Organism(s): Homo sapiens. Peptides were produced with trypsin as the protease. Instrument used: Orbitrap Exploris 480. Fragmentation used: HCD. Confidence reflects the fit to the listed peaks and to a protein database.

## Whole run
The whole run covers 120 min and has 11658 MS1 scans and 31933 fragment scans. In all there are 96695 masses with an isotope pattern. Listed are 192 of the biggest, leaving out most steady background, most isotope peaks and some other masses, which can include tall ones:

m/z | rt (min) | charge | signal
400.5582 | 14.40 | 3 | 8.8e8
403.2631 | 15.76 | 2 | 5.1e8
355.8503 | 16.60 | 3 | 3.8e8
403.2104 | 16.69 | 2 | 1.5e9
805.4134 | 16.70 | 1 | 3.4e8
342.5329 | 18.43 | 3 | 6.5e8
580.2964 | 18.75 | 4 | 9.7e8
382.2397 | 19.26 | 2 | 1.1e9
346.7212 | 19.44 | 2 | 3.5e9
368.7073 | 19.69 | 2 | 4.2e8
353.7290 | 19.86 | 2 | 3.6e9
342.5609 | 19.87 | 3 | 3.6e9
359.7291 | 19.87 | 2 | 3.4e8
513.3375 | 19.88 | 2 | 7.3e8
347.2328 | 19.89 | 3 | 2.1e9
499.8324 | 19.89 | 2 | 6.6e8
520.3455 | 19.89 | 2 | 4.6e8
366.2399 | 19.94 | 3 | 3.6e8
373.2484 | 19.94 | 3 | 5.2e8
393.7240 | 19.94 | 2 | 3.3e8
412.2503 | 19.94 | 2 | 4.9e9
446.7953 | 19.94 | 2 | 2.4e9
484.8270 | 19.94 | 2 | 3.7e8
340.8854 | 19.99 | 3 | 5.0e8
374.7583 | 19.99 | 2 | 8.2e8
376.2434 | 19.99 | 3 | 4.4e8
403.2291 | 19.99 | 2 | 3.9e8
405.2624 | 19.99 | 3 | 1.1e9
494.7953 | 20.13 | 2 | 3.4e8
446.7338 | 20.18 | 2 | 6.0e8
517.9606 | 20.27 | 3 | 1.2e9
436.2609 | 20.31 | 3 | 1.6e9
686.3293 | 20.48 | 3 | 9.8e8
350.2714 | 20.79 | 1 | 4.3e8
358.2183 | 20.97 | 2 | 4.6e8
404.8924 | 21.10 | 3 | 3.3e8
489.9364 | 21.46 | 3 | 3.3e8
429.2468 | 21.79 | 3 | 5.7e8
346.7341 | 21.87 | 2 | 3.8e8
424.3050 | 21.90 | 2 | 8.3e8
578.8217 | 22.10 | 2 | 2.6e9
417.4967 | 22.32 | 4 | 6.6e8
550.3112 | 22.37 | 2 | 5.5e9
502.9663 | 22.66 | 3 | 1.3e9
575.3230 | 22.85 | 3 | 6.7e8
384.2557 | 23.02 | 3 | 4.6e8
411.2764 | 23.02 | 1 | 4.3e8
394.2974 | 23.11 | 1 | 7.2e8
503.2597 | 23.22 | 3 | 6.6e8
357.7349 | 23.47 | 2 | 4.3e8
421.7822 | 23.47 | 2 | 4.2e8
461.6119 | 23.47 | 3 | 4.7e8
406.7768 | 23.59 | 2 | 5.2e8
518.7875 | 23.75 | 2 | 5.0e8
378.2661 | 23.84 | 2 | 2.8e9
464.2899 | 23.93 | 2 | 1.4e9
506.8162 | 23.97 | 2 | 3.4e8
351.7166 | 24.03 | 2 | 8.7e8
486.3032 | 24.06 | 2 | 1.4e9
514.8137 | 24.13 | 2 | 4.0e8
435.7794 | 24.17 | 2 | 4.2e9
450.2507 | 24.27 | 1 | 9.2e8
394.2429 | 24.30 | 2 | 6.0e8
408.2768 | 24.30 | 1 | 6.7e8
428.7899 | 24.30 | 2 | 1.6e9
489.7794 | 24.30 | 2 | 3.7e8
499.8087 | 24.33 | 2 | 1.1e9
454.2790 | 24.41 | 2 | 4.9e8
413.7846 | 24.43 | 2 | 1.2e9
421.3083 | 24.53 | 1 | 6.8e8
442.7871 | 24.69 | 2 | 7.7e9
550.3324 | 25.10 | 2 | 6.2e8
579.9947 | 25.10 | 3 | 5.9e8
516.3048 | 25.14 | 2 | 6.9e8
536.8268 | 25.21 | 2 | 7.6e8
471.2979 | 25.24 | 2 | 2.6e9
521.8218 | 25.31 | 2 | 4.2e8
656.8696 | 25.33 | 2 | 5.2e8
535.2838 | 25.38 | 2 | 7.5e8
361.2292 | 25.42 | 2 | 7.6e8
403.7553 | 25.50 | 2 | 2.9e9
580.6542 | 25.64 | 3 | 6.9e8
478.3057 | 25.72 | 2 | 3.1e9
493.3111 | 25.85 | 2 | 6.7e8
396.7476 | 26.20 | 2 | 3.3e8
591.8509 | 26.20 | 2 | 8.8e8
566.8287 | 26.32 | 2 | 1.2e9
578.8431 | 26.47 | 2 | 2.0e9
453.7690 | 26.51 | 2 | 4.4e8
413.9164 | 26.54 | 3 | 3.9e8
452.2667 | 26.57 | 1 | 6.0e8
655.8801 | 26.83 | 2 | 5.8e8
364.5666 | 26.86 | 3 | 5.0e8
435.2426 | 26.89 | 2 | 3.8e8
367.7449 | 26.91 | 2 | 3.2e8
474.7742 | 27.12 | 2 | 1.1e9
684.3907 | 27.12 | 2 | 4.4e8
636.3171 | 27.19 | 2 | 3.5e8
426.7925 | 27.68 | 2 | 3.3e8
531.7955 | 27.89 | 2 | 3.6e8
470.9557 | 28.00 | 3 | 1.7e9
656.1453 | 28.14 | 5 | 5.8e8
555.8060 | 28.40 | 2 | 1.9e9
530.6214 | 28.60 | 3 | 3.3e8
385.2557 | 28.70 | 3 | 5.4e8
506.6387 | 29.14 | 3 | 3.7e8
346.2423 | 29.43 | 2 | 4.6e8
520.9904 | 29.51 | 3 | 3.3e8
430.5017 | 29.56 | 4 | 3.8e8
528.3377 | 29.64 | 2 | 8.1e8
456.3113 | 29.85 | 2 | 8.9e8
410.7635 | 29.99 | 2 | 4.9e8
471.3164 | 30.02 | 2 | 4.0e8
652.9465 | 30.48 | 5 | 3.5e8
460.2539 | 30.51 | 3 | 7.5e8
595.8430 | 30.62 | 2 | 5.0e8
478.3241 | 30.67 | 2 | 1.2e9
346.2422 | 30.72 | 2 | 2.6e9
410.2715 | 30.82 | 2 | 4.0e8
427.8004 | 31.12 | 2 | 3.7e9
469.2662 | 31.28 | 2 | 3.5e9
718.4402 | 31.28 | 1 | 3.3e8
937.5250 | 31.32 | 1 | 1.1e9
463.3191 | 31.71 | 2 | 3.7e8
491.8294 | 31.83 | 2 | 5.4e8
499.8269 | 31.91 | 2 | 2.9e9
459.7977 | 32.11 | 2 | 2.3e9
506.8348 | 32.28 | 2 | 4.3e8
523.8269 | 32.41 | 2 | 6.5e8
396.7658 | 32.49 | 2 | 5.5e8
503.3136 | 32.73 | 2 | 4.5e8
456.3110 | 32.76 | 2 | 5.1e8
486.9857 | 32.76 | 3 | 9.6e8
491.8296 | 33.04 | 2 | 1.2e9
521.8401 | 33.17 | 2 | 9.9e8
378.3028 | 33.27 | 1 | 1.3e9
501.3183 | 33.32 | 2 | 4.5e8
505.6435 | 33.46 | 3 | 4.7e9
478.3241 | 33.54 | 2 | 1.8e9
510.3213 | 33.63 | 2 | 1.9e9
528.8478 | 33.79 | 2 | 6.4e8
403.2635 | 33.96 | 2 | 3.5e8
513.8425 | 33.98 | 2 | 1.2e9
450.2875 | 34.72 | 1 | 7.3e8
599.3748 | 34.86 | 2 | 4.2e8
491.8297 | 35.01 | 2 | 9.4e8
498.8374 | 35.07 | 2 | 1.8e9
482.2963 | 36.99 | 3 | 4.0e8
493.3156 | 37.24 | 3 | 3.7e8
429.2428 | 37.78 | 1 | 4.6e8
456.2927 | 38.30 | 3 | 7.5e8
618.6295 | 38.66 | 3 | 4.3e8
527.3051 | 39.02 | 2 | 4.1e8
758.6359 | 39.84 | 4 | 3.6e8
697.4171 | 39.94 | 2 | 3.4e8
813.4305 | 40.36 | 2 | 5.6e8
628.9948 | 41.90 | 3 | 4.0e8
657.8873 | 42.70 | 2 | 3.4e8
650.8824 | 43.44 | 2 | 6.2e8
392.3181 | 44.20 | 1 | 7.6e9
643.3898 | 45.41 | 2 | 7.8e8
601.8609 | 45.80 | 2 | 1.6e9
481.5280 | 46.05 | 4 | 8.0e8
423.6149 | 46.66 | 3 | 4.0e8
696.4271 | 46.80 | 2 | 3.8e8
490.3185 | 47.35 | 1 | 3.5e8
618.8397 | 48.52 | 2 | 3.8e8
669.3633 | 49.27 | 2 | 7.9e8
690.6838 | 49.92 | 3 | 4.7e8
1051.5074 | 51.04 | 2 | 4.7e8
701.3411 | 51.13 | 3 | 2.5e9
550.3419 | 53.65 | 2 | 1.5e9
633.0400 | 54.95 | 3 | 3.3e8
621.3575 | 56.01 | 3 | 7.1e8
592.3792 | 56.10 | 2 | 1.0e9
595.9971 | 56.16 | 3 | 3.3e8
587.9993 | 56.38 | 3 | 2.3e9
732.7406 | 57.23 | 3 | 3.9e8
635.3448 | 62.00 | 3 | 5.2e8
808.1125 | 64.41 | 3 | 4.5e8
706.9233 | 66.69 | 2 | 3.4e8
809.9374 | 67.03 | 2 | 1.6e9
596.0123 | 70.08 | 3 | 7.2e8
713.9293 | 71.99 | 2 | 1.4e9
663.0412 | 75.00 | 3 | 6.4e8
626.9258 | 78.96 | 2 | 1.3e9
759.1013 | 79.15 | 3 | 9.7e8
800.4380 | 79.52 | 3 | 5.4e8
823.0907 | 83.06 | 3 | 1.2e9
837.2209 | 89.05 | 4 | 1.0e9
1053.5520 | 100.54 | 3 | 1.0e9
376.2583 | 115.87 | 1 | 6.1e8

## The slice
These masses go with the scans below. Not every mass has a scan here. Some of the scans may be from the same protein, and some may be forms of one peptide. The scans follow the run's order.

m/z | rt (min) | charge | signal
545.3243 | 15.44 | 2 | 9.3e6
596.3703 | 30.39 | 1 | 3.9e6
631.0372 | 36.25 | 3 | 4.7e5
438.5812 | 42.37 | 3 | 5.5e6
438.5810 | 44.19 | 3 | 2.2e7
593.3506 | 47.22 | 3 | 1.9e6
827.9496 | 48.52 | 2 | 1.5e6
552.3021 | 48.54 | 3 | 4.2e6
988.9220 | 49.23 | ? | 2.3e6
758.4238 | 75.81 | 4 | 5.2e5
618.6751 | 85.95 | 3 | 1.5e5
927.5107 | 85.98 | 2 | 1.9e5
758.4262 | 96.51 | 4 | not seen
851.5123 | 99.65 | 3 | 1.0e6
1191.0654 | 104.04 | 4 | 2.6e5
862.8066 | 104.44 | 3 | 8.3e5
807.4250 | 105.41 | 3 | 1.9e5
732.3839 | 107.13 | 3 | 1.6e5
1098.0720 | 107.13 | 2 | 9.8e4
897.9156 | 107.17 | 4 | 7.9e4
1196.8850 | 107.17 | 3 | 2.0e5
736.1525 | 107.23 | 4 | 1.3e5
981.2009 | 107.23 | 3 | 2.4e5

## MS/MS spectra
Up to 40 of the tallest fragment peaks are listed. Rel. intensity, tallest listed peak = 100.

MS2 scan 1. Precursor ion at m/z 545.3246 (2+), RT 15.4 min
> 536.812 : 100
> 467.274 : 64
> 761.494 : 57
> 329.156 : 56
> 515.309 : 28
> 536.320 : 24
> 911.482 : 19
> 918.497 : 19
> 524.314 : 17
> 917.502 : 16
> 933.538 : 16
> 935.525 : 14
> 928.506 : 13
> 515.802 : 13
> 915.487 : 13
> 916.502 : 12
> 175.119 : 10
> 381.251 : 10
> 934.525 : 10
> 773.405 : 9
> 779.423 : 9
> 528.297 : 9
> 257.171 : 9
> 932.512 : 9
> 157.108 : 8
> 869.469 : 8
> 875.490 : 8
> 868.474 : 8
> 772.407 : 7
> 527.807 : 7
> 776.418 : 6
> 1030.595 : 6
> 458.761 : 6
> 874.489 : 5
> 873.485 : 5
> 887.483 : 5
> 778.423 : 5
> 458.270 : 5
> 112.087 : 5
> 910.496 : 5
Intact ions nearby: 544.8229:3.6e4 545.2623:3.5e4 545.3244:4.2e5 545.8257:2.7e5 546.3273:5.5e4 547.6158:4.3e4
Assigned peaks: 175.119 = y1, 761.494 = y4, 381.251 = y4 2+, 933.538 = y6, 467.274 = y6 2+, 329.156 = b3, 458.270 = b6 2+, 157.108 = y1-H2O, 458.761 = y6-NH3 2+, 536.320 = precursor-H2O 2+, 536.812 = precursor-NH3 2+, 112.087 = imm(R-NH3)
Assignment: RGDK(tmtpro)GPR (confidence 0.55)

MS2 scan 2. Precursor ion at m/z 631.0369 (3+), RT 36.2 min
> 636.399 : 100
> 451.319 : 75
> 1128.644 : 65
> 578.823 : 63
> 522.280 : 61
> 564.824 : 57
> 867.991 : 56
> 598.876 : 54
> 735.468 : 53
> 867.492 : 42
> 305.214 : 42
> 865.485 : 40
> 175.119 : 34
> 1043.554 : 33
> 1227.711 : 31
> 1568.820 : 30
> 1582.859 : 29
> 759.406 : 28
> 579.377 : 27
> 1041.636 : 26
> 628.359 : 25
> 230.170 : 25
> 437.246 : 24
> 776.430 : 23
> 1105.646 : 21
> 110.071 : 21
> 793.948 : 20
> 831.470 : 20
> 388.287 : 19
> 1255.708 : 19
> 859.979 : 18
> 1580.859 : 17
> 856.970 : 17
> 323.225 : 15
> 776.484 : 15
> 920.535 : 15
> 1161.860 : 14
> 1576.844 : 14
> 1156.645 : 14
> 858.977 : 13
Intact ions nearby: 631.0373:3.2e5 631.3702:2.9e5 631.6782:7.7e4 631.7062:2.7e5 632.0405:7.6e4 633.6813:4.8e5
Assigned peaks: 451.319 = y1, 579.377 = y2, 636.399 = y3, 735.468 = y4, 776.430 = b5, 437.246 = b6 2+, 1043.554 = b8, 522.280 = b8 2+, 1156.645 = b9, 578.823 = b9 2+, 1255.708 = b10, 628.359 = b10 2+, 759.406 = b5-NH3, 1128.644 = a9, 1227.711 = a10, 305.214 = cleaved tag
Assignment: (tmtpro)-RGNSGPP(ox)GIVGQK(tmtpro) (confidence 0.70)

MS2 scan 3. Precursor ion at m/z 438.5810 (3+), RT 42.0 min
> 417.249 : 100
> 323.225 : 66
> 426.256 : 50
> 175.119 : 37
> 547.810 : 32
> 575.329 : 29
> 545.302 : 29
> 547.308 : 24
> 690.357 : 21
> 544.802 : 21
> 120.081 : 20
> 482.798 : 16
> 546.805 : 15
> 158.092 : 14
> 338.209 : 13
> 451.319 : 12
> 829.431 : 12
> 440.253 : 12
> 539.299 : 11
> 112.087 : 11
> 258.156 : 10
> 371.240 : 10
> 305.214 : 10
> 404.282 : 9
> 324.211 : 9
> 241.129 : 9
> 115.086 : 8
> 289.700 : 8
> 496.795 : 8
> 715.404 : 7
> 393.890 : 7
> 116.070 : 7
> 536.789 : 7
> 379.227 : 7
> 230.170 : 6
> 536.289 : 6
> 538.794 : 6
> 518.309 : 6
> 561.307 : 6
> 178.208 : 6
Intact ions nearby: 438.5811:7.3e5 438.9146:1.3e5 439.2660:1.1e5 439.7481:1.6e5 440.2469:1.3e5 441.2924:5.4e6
Assigned peaks: 175.119 = y1, 404.282 = b1, 338.209 = b3 2+, 440.253 = b5 2+, 496.795 = b6 2+, 158.092 = y1-NH3, 258.156 = y2-CH4SO, 371.240 = y3-CH4SO, 518.309 = y4-CH4SO, 575.329 = y5-CH4SO, 690.357 = y6-CH4SO, 715.404 = b4-NH3, 561.307 = b7-H2O 2+, 417.249 = precursor-CH4SO 3+, 112.087 = imm(R-NH3), 120.081 = imm(F), 305.214 = cleaved tag
Assignment: (tmtpro)-VRN(deam)GFLM(ox)R (confidence 0.98)

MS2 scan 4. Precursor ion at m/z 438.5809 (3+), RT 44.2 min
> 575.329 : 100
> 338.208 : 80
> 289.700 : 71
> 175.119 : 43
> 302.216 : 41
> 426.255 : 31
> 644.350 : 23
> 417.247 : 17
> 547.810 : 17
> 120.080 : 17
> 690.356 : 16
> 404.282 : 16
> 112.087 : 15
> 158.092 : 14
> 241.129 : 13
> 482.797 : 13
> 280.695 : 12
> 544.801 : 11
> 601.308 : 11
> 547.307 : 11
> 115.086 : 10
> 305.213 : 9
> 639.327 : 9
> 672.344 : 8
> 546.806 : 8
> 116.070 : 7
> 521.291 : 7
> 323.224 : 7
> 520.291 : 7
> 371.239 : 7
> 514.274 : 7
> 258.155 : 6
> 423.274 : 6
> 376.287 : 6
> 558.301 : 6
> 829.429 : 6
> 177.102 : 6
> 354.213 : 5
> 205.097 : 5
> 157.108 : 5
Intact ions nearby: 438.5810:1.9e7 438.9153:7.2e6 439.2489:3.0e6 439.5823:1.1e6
The same precursor as scan 3, but 2 min later. The peaks in common include scan 3's b1, b3 2+ and y1.
Assigned peaks: 175.119 = y1, 639.327 = y5, 404.282 = b1, 280.695 = b2 2+, 338.208 = b3 2+, 157.108 = y1-H2O, 158.092 = y1-NH3, 258.155 = y2-CH4SO, 371.239 = y3-CH4SO, 575.329 = y5-CH4SO, 690.356 = y6-CH4SO, 376.287 = a1, 417.247 = precursor-CH4SO 3+, 112.087 = imm(R-NH3), 120.080 = imm(F), 305.213 = cleaved tag
Assignment: (tmtpro)-VRN(deam)GFLM(ox)R (confidence 0.95)

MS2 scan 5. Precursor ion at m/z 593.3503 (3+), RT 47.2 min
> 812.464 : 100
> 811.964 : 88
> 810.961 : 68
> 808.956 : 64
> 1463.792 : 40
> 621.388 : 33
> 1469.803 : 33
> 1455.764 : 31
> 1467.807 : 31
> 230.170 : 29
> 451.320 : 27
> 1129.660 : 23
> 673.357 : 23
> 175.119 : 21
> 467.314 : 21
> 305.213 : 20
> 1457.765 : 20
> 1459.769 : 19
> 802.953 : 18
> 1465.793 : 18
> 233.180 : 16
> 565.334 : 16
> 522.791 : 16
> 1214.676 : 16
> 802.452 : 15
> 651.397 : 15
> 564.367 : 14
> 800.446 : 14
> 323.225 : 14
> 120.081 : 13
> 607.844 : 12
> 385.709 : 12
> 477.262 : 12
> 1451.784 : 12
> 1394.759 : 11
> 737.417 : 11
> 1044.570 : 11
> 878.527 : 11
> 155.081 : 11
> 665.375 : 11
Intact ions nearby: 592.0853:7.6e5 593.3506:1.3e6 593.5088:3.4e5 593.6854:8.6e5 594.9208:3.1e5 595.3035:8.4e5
Assigned peaks: 451.320 = y1, 564.367 = y2, 621.388 = y3, 878.527 = y6, 651.397 = y10 2+, 477.262 = b2, 1044.570 = b8, 522.791 = b8 2+, 1214.676 = b10, 607.844 = b10 2+, 673.357 = b4-NH3, 385.709 = b5-NH3 2+, 305.213 = cleaved tag
Assignment: (tmtpro)-GDRGPIGSIGP(ox)K(tmtpro) (confidence 0.90)

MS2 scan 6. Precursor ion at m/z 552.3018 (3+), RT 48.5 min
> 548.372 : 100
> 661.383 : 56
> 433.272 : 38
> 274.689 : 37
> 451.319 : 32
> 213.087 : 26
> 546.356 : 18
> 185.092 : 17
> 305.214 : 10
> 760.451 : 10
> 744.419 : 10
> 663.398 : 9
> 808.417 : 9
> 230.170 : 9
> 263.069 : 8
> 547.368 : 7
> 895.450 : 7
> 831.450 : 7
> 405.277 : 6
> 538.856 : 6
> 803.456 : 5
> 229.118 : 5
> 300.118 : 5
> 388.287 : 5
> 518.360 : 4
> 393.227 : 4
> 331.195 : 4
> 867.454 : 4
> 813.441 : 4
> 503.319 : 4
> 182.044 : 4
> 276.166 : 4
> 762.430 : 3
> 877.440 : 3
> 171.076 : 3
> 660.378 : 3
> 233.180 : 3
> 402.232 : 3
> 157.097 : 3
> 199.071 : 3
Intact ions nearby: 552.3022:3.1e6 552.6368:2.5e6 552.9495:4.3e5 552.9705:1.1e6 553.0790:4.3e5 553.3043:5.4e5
Assigned peaks: 451.319 = y1, 548.372 = y2, 274.689 = y2 2+, 663.398 = y3, 760.451 = y4, 433.272 = b1, 546.356 = b2, 661.383 = b3, 808.417 = b4, 895.450 = b5, 744.419 = b4-CH4SO, 831.450 = b5-CH4SO, 877.440 = b5-H2O, 405.277 = a1, 518.360 = a2, 867.454 = a5, 157.097 = internal SP-CO, 185.092 = internal SP, 213.087 = internal PD, 229.118 = internal LD, 263.069 = internal DM(ox), 300.118 = internal SPD, 305.214 = cleaved tag
Assignment: (tmtpro)-QLDM(ox)SPDPK(tmtpro) (confidence 0.99)

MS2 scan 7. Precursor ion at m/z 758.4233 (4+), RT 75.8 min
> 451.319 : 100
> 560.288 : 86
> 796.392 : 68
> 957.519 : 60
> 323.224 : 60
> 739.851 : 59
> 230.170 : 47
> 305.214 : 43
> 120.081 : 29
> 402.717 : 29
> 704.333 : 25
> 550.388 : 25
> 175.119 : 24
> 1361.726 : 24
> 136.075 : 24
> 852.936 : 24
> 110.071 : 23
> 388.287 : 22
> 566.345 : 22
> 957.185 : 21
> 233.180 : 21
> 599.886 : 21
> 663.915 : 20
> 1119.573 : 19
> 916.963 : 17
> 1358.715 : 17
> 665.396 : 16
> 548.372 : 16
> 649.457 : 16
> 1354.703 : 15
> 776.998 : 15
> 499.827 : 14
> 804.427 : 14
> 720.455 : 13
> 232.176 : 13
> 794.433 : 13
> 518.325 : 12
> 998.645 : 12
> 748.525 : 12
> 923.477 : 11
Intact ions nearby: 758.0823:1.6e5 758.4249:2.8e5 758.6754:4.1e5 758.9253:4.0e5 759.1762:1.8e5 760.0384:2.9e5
Assigned peaks: 451.319 = y1, 566.345 = y2, 998.645 = y3, 499.827 = y3 2+, 599.886 = y5 2+, 663.915 = y6 2+, 720.455 = y7 2+, 776.998 = y8 2+, 804.427 = b5, 402.717 = b5 2+, 1119.573 = b8, 560.288 = b8 2+, 704.333 = b10 2+, 739.851 = b11 2+, 796.392 = b12 2+, 852.936 = b13 2+, 916.963 = b14 2+, 305.214 = cleaved tag
Assignment: (tmtpro)-GNRGDSIDQC(cam)ALIQSIK(tmtpro)DK(tmtpro) (confidence 0.99)

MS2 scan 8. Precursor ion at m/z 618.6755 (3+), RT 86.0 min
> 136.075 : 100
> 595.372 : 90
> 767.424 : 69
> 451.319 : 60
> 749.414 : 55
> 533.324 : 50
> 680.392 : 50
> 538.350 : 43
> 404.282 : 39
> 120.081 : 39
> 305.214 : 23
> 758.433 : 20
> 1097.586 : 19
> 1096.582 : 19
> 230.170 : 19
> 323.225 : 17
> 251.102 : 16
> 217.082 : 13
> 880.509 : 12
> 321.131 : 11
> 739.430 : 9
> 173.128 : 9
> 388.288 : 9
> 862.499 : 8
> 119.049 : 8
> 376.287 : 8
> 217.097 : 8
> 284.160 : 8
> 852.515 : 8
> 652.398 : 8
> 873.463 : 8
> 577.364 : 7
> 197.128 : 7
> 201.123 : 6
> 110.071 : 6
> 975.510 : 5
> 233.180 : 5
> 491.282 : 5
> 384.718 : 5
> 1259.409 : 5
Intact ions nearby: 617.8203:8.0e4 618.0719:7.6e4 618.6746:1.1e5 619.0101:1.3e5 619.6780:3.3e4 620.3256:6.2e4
Assigned peaks: 451.319 = y1, 538.350 = y2, 595.372 = y3, 758.433 = y4, 873.463 = y5, 404.282 = b1, 533.324 = b2, 680.392 = b3, 767.424 = b4, 880.509 = b5, 1096.582 = b7, 577.364 = y3-H2O, 749.414 = b4-H2O, 862.499 = b5-H2O, 376.287 = a1, 652.398 = a3, 739.430 = a4, 852.515 = a5, 173.128 = internal SL-CO, 201.123 = internal SL, 217.082 = internal TD, 120.081 = imm(F), 136.075 = imm(Y), 305.214 = cleaved tag, 1097.586 = b7 13C
Assignment: (tmtpro)-VEFSLTDYGSK(tmtpro) (confidence 0.99)

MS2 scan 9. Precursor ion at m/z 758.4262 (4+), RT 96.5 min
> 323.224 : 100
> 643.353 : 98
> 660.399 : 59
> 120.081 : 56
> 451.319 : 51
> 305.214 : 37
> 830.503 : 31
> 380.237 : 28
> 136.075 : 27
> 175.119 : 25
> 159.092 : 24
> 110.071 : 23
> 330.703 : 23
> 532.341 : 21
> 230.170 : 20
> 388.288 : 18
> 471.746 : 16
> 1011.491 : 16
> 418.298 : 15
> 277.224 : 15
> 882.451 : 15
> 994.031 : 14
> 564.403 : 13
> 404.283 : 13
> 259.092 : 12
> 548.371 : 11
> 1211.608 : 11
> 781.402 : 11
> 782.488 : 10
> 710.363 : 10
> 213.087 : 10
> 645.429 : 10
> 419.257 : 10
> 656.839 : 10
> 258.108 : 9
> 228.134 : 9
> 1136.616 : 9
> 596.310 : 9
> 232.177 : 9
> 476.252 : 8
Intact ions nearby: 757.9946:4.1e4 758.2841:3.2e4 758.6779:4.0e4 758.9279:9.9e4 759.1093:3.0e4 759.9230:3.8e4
Assigned peaks: 175.119 = y1, 710.363 = y6, 781.402 = y7, 882.451 = y8, 1011.491 = y9, 1211.608 = y11, 994.031 = y15 2+, 1136.616 = y18 2+, 419.257 = b1, 532.341 = b2, 660.399 = b3, 830.503 = b5, 782.488 = b9 2+, 120.081 = imm(F), 305.214 = cleaved tag
Assignment: (tmtpro)-NLQVALTSK(tmtpro)QQSLETAMSFVAR (confidence 0.99)

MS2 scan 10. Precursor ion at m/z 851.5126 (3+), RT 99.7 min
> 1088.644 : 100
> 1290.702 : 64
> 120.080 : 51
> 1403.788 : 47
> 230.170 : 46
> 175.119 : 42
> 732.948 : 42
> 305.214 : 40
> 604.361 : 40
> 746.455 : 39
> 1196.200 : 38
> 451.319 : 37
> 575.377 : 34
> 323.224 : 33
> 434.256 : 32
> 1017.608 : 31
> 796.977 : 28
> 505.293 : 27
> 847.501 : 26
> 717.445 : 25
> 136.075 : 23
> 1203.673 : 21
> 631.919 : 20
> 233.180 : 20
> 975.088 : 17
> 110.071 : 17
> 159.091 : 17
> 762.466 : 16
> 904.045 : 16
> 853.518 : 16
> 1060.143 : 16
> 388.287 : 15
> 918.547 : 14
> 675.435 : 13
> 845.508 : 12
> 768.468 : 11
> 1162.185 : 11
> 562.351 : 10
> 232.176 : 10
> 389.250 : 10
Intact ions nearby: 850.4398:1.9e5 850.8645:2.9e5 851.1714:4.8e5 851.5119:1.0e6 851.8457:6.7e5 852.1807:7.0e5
Assigned peaks: 175.119 = y1, 389.250 = y3, 746.455 = y6, 847.501 = y7, 1017.608 = y9, 1088.644 = y10, 1203.673 = y11, 1290.702 = y12, 1403.788 = y13, 918.547 = y14 2+, 975.088 = y15 2+, 1060.143 = y17 2+, 434.256 = b1, 505.293 = b2, 604.361 = b3, 717.445 = b4, 575.377 = b5 2+, 631.919 = b6 2+, 675.435 = b7 2+, 732.948 = b8 2+, 768.468 = b9 2+, 796.977 = b10 2+, 853.518 = b11 2+, 904.045 = b12 2+, 845.508 = precursor-H2O 3+, 120.080 = imm(F), 305.214 = cleaved tag
Assignment: (tmtpro)-EAVLK(tmtpro)LSDAGITPLFLTR (confidence 0.99)

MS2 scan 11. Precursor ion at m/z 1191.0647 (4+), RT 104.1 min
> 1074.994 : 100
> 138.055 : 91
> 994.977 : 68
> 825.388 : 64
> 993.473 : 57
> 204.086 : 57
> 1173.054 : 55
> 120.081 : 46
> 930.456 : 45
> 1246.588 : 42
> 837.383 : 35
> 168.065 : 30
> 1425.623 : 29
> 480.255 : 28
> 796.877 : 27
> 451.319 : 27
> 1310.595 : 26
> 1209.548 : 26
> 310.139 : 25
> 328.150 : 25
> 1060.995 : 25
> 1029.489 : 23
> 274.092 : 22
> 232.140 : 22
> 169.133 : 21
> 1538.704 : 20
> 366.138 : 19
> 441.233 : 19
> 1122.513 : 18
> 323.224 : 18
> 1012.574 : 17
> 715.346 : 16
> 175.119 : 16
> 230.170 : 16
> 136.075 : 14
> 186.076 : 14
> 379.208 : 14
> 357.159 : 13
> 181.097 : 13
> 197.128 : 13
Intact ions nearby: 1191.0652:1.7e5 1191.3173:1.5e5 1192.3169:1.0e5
Assigned peaks: 175.119 = y1, 232.140 = y2, 379.208 = y3, 480.255 = y4, 837.383 = y7, 993.473 = y9, 1122.513 = y10, 1209.548 = y11, 1310.595 = y12, 1425.623 = y13, 1538.704 = y14, 1012.574 = b3, 715.346 = b6 2+, 796.877 = b7 2+, 825.388 = b8 2+, 930.456 = b10 2+, 994.977 = b11 2+, 1074.994 = b12 2+, 1173.054 = b14 2+, 1246.588 = b15 2+, 169.133 = internal PV-CO, 197.128 = internal PV, 310.139 = internal PTE-H2O, 328.150 = internal PTE, 357.159 = internal C(cam)PV, 441.233 = internal PTEL, 120.081 = imm(F), 136.075 = imm(Y)
Assignment: (tmtpro)-DK(tmtpro)C(cam)PC(cam)C(cam)YGPLEC(cam)PVFPTELAFALDTSEGVNQDTFGR isolated at M+2 (confidence 0.99)

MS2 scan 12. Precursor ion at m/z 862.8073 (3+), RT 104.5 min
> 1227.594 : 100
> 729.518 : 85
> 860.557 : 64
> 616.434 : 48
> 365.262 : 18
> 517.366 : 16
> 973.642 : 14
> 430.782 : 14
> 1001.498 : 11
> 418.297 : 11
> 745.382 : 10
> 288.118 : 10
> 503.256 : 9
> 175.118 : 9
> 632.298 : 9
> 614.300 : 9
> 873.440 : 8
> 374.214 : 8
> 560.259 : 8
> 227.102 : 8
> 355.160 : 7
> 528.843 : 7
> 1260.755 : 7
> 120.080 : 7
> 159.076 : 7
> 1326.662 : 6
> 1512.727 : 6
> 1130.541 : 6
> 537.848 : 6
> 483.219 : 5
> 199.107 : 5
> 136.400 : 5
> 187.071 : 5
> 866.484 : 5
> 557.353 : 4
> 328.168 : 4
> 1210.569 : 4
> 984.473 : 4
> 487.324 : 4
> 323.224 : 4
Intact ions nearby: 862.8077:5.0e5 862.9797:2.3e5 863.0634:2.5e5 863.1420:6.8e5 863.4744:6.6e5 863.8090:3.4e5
Assigned peaks: 175.118 = y1, 374.214 = y3, 503.256 = y4, 632.298 = y5, 745.382 = y6, 873.440 = y7, 1001.498 = y8, 1130.541 = y9, 1227.594 = y10, 614.300 = y10 2+, 1326.662 = y11, 1512.727 = y13, 418.297 = b1, 517.366 = b2, 616.434 = b3, 729.518 = b4, 860.557 = b5, 973.642 = b6, 1260.755 = b9, 984.473 = y8-NH3, 1210.569 = y10-NH3, 159.076 = internal TG, 187.071 = internal GE, 199.107 = internal PE-CO, 227.102 = internal PE, 288.118 = internal TGE, 355.160 = internal PEQ, 483.219 = internal PEQQ
Assignment: (tmtpro)-IVVLMLTGEVPEQQLEEAQR (confidence 0.99)

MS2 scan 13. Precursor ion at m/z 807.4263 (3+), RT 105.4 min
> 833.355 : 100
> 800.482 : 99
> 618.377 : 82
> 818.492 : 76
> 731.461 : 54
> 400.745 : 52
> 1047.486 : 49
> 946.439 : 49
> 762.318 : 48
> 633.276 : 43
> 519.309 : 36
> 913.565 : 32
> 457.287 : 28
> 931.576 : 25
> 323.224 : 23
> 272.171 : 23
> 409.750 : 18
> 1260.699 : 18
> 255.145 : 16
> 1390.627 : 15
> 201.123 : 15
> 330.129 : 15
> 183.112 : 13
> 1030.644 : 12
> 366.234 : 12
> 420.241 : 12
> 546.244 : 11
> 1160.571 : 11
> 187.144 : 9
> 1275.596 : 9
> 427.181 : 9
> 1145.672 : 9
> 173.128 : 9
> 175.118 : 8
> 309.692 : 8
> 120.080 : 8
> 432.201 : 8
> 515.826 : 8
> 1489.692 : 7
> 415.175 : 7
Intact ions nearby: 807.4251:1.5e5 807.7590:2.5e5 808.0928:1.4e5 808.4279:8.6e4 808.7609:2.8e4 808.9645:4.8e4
Assigned peaks: 175.118 = y1, 272.171 = y2, 432.201 = y3, 546.244 = y4, 633.276 = y5, 762.318 = y6, 833.355 = y7, 946.439 = y8, 1047.486 = y9, 1160.571 = y10, 1275.596 = y11, 1390.627 = y12, 1489.692 = y13, 420.241 = b1, 519.309 = b2, 618.377 = b3, 731.461 = b4, 818.492 = b5, 931.576 = b6, 1030.644 = b7, 1145.672 = b8, 1260.699 = b9, 255.145 = y2-NH3, 415.175 = y3-NH3, 800.482 = b5-H2O, 913.565 = b6-H2O, 173.128 = internal LS-CO, 183.112 = internal LS-H2O, 201.123 = internal LS, 330.129 = internal VN(deam)D
Assignment: (tmtpro)-DVVLSIVN(deam)DLTIAESNC(cam)PR (confidence 0.99)

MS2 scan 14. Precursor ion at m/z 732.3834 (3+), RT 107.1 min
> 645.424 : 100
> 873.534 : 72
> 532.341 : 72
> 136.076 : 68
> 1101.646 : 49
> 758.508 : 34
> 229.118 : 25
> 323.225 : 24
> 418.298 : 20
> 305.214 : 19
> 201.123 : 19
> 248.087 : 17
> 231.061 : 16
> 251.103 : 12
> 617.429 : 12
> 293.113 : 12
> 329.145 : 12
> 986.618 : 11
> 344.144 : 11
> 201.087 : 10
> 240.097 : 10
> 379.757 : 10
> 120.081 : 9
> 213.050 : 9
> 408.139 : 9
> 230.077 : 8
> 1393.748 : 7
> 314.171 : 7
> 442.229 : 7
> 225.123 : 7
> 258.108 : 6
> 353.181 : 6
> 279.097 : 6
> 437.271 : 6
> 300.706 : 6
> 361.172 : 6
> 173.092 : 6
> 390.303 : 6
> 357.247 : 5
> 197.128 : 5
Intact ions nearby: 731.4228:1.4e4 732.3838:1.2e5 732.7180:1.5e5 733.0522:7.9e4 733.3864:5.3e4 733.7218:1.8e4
Assigned peaks: 248.087 = y2, 361.172 = y3, 418.298 = b1, 532.341 = b2, 645.424 = b3, 758.508 = b4, 873.534 = b5, 986.618 = b6, 1101.646 = b7, 1393.748 = b9, 230.077 = y2-H2O, 231.061 = y2-NH3, 344.144 = y3-NH3, 390.303 = a1, 617.429 = a3, 173.092 = internal AE-CO, 201.087 = internal AE, 201.123 = internal LD-CO, 229.118 = internal LD, 240.097 = internal EQ-H2O, 251.103 = internal DY-CO, 258.108 = internal EQ, 279.097 = internal DY, 293.113 = internal YE, 314.171 = internal ELA, 329.145 = internal AEQ, 408.139 = internal DYE, 442.229 = internal LAEQ, 136.076 = imm(Y), 305.214 = cleaved tag
Assignment: (tmtpro)-LNLLDLDYELAEQLDN (confidence 0.99)

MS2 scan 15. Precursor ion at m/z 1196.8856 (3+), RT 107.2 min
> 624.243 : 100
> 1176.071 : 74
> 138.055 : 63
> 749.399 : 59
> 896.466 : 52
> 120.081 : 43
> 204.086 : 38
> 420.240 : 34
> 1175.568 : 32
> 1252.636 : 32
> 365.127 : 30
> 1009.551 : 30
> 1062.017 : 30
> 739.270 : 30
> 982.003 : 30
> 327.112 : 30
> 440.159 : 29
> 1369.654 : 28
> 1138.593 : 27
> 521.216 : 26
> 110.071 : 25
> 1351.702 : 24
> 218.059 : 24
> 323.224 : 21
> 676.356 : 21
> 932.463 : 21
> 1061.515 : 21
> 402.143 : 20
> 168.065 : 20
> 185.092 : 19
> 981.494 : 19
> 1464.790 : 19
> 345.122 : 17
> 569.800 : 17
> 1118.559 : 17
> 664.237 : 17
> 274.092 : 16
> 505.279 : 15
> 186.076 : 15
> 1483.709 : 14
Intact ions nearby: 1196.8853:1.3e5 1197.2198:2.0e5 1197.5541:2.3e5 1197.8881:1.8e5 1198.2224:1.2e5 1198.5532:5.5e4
Assigned peaks: 440.159 = y4, 624.243 = y6, 739.270 = y7, 420.240 = b1, 749.399 = b4, 896.466 = b5, 1009.551 = b6, 1138.593 = b7, 1252.636 = b8, 1351.702 = b9, 1464.790 = b10, 981.494 = b14 2+, 1061.515 = b15 2+, 1175.568 = b17 2+, 185.092 = internal PS, 218.059 = internal C(cam)G, 327.112 = internal PSC(cam)-H2O, 345.122 = internal PSC(cam), 365.127 = internal C(cam)GF, 402.143 = internal PSC(cam)G, 110.071 = imm(H), 120.081 = imm(F), 982.003 = b14 2+ 13C, 1062.017 = b15 2+ 13C, 1176.071 = b17 2+ 13C
Assignment: (tmtpro)-DLTDFLENVLTC(cam)HVC(cam)LDIC(cam)NIDPSC(cam)GFG (confidence 0.99)

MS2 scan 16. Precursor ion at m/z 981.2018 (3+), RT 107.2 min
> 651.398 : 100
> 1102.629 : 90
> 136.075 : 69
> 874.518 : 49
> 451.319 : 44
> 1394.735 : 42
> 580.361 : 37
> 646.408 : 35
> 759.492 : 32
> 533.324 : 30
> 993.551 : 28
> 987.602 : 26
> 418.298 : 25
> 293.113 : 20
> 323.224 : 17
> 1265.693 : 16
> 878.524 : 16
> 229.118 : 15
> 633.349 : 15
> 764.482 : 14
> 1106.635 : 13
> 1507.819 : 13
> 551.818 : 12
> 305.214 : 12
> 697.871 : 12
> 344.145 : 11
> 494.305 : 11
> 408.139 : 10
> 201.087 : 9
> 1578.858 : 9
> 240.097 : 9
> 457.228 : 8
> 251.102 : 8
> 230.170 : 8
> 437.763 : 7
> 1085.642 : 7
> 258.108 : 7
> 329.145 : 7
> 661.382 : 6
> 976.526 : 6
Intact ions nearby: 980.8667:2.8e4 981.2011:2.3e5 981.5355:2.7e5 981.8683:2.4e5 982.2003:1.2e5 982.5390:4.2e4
Assigned peaks: 451.319 = y1, 580.361 = y2, 651.398 = y3, 764.482 = y4, 878.524 = y5, 993.551 = y6, 1106.635 = y7, 418.298 = b1, 533.324 = b2, 646.408 = b3, 759.492 = b4, 874.518 = b5, 987.602 = b6, 1102.629 = b7, 1265.693 = b8, 1394.735 = b9, 1507.819 = b10, 1578.858 = b11, 976.526 = y6-NH3, 201.087 = internal AE, 229.118 = internal N(deam)L, 240.097 = internal EQ-H2O, 258.108 = internal EQ, 293.113 = internal YE, 329.145 = internal AEQ, 344.145 = internal DLD, 408.139 = internal DYE, 457.228 = internal N(deam)LLD, 136.075 = imm(Y), 305.214 = cleaved tag
Assignment: (tmtpro)-LN(deam)LLDLDYELAEQLDNIAEK(tmtpro) (confidence 0.99)

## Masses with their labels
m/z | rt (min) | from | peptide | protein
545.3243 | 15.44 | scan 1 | RGDK(tmtpro)GPR (uncertain) | COL6A3, if the peptide is right
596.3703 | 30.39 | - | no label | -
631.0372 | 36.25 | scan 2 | (tmtpro)-RGNSGPP(ox)GIVGQK(tmtpro) (uncertain) | COL6A3, if the peptide is right
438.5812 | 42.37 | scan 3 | (tmtpro)-VRN(deam)GFLM(ox)R | COL6A3
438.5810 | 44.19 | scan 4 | (tmtpro)-VRN(deam)GFLM(ox)R | COL6A3
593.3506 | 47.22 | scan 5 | (tmtpro)-GDRGPIGSIGP(ox)K(tmtpro) | COL6A3
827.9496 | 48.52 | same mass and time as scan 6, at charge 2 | (tmtpro)-QLDM(ox)SPDPK(tmtpro) | COL6A3
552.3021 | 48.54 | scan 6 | (tmtpro)-QLDM(ox)SPDPK(tmtpro) | COL6A3
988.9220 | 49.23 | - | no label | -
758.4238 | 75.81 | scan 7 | (tmtpro)-GNRGDSIDQC(cam)ALIQSIK(tmtpro)DK(tmtpro) | COL6A3
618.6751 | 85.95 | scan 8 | (tmtpro)-VEFSLTDYGSK(tmtpro) | COL6A3
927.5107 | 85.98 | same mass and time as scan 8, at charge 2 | (tmtpro)-VEFSLTDYGSK(tmtpro) | COL6A3
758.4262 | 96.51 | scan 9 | (tmtpro)-NLQVALTSK(tmtpro)QQSLETAMSFVAR | COL6A3
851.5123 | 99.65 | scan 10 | (tmtpro)-EAVLK(tmtpro)LSDAGITPLFLTR | COL6A3
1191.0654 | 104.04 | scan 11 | (tmtpro)-DK(tmtpro)C(cam)PC(cam)C(cam)YGPLEC(cam)PVFPTELAFALDTSEGVNQDTFGR isolated at M+2 | COL6A3
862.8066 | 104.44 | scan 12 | (tmtpro)-IVVLMLTGEVPEQQLEEAQR | COL6A3
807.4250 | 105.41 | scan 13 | (tmtpro)-DVVLSIVN(deam)DLTIAESNC(cam)PR | COL6A3
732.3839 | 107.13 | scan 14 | (tmtpro)-LNLLDLDYELAEQLDN | COL6A3
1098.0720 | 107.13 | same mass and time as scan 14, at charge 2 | (tmtpro)-LNLLDLDYELAEQLDN | COL6A3
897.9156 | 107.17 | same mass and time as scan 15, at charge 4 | (tmtpro)-DLTDFLENVLTC(cam)HVC(cam)LDIC(cam)NIDPSC(cam)GFG | COL6A3
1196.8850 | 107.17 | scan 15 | (tmtpro)-DLTDFLENVLTC(cam)HVC(cam)LDIC(cam)NIDPSC(cam)GFG | COL6A3
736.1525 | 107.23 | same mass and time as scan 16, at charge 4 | (tmtpro)-LN(deam)LLDLDYELAEQLDNIAEK(tmtpro) | COL6A3
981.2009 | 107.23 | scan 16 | (tmtpro)-LN(deam)LLDLDYELAEQLDNIAEK(tmtpro) | COL6A3

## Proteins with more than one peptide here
- Scans 3, 4, 5, 6, 7, 8, 9, 10, 11, 12, 13, 14, 15 and 16: 13 peptides of Collagen alpha-3(VI) chain (COL6A3, P12111). These scans cover residues 2008-2027, 2041-2052, 2368-2420, 2423-2441, 2475-2496, 2502-2509, 2528-2545, 2573-2600, 2648-2656, 2685-2695 and 2738-2757 of its 3177 residues. Scans 1 and 2 may belong here too.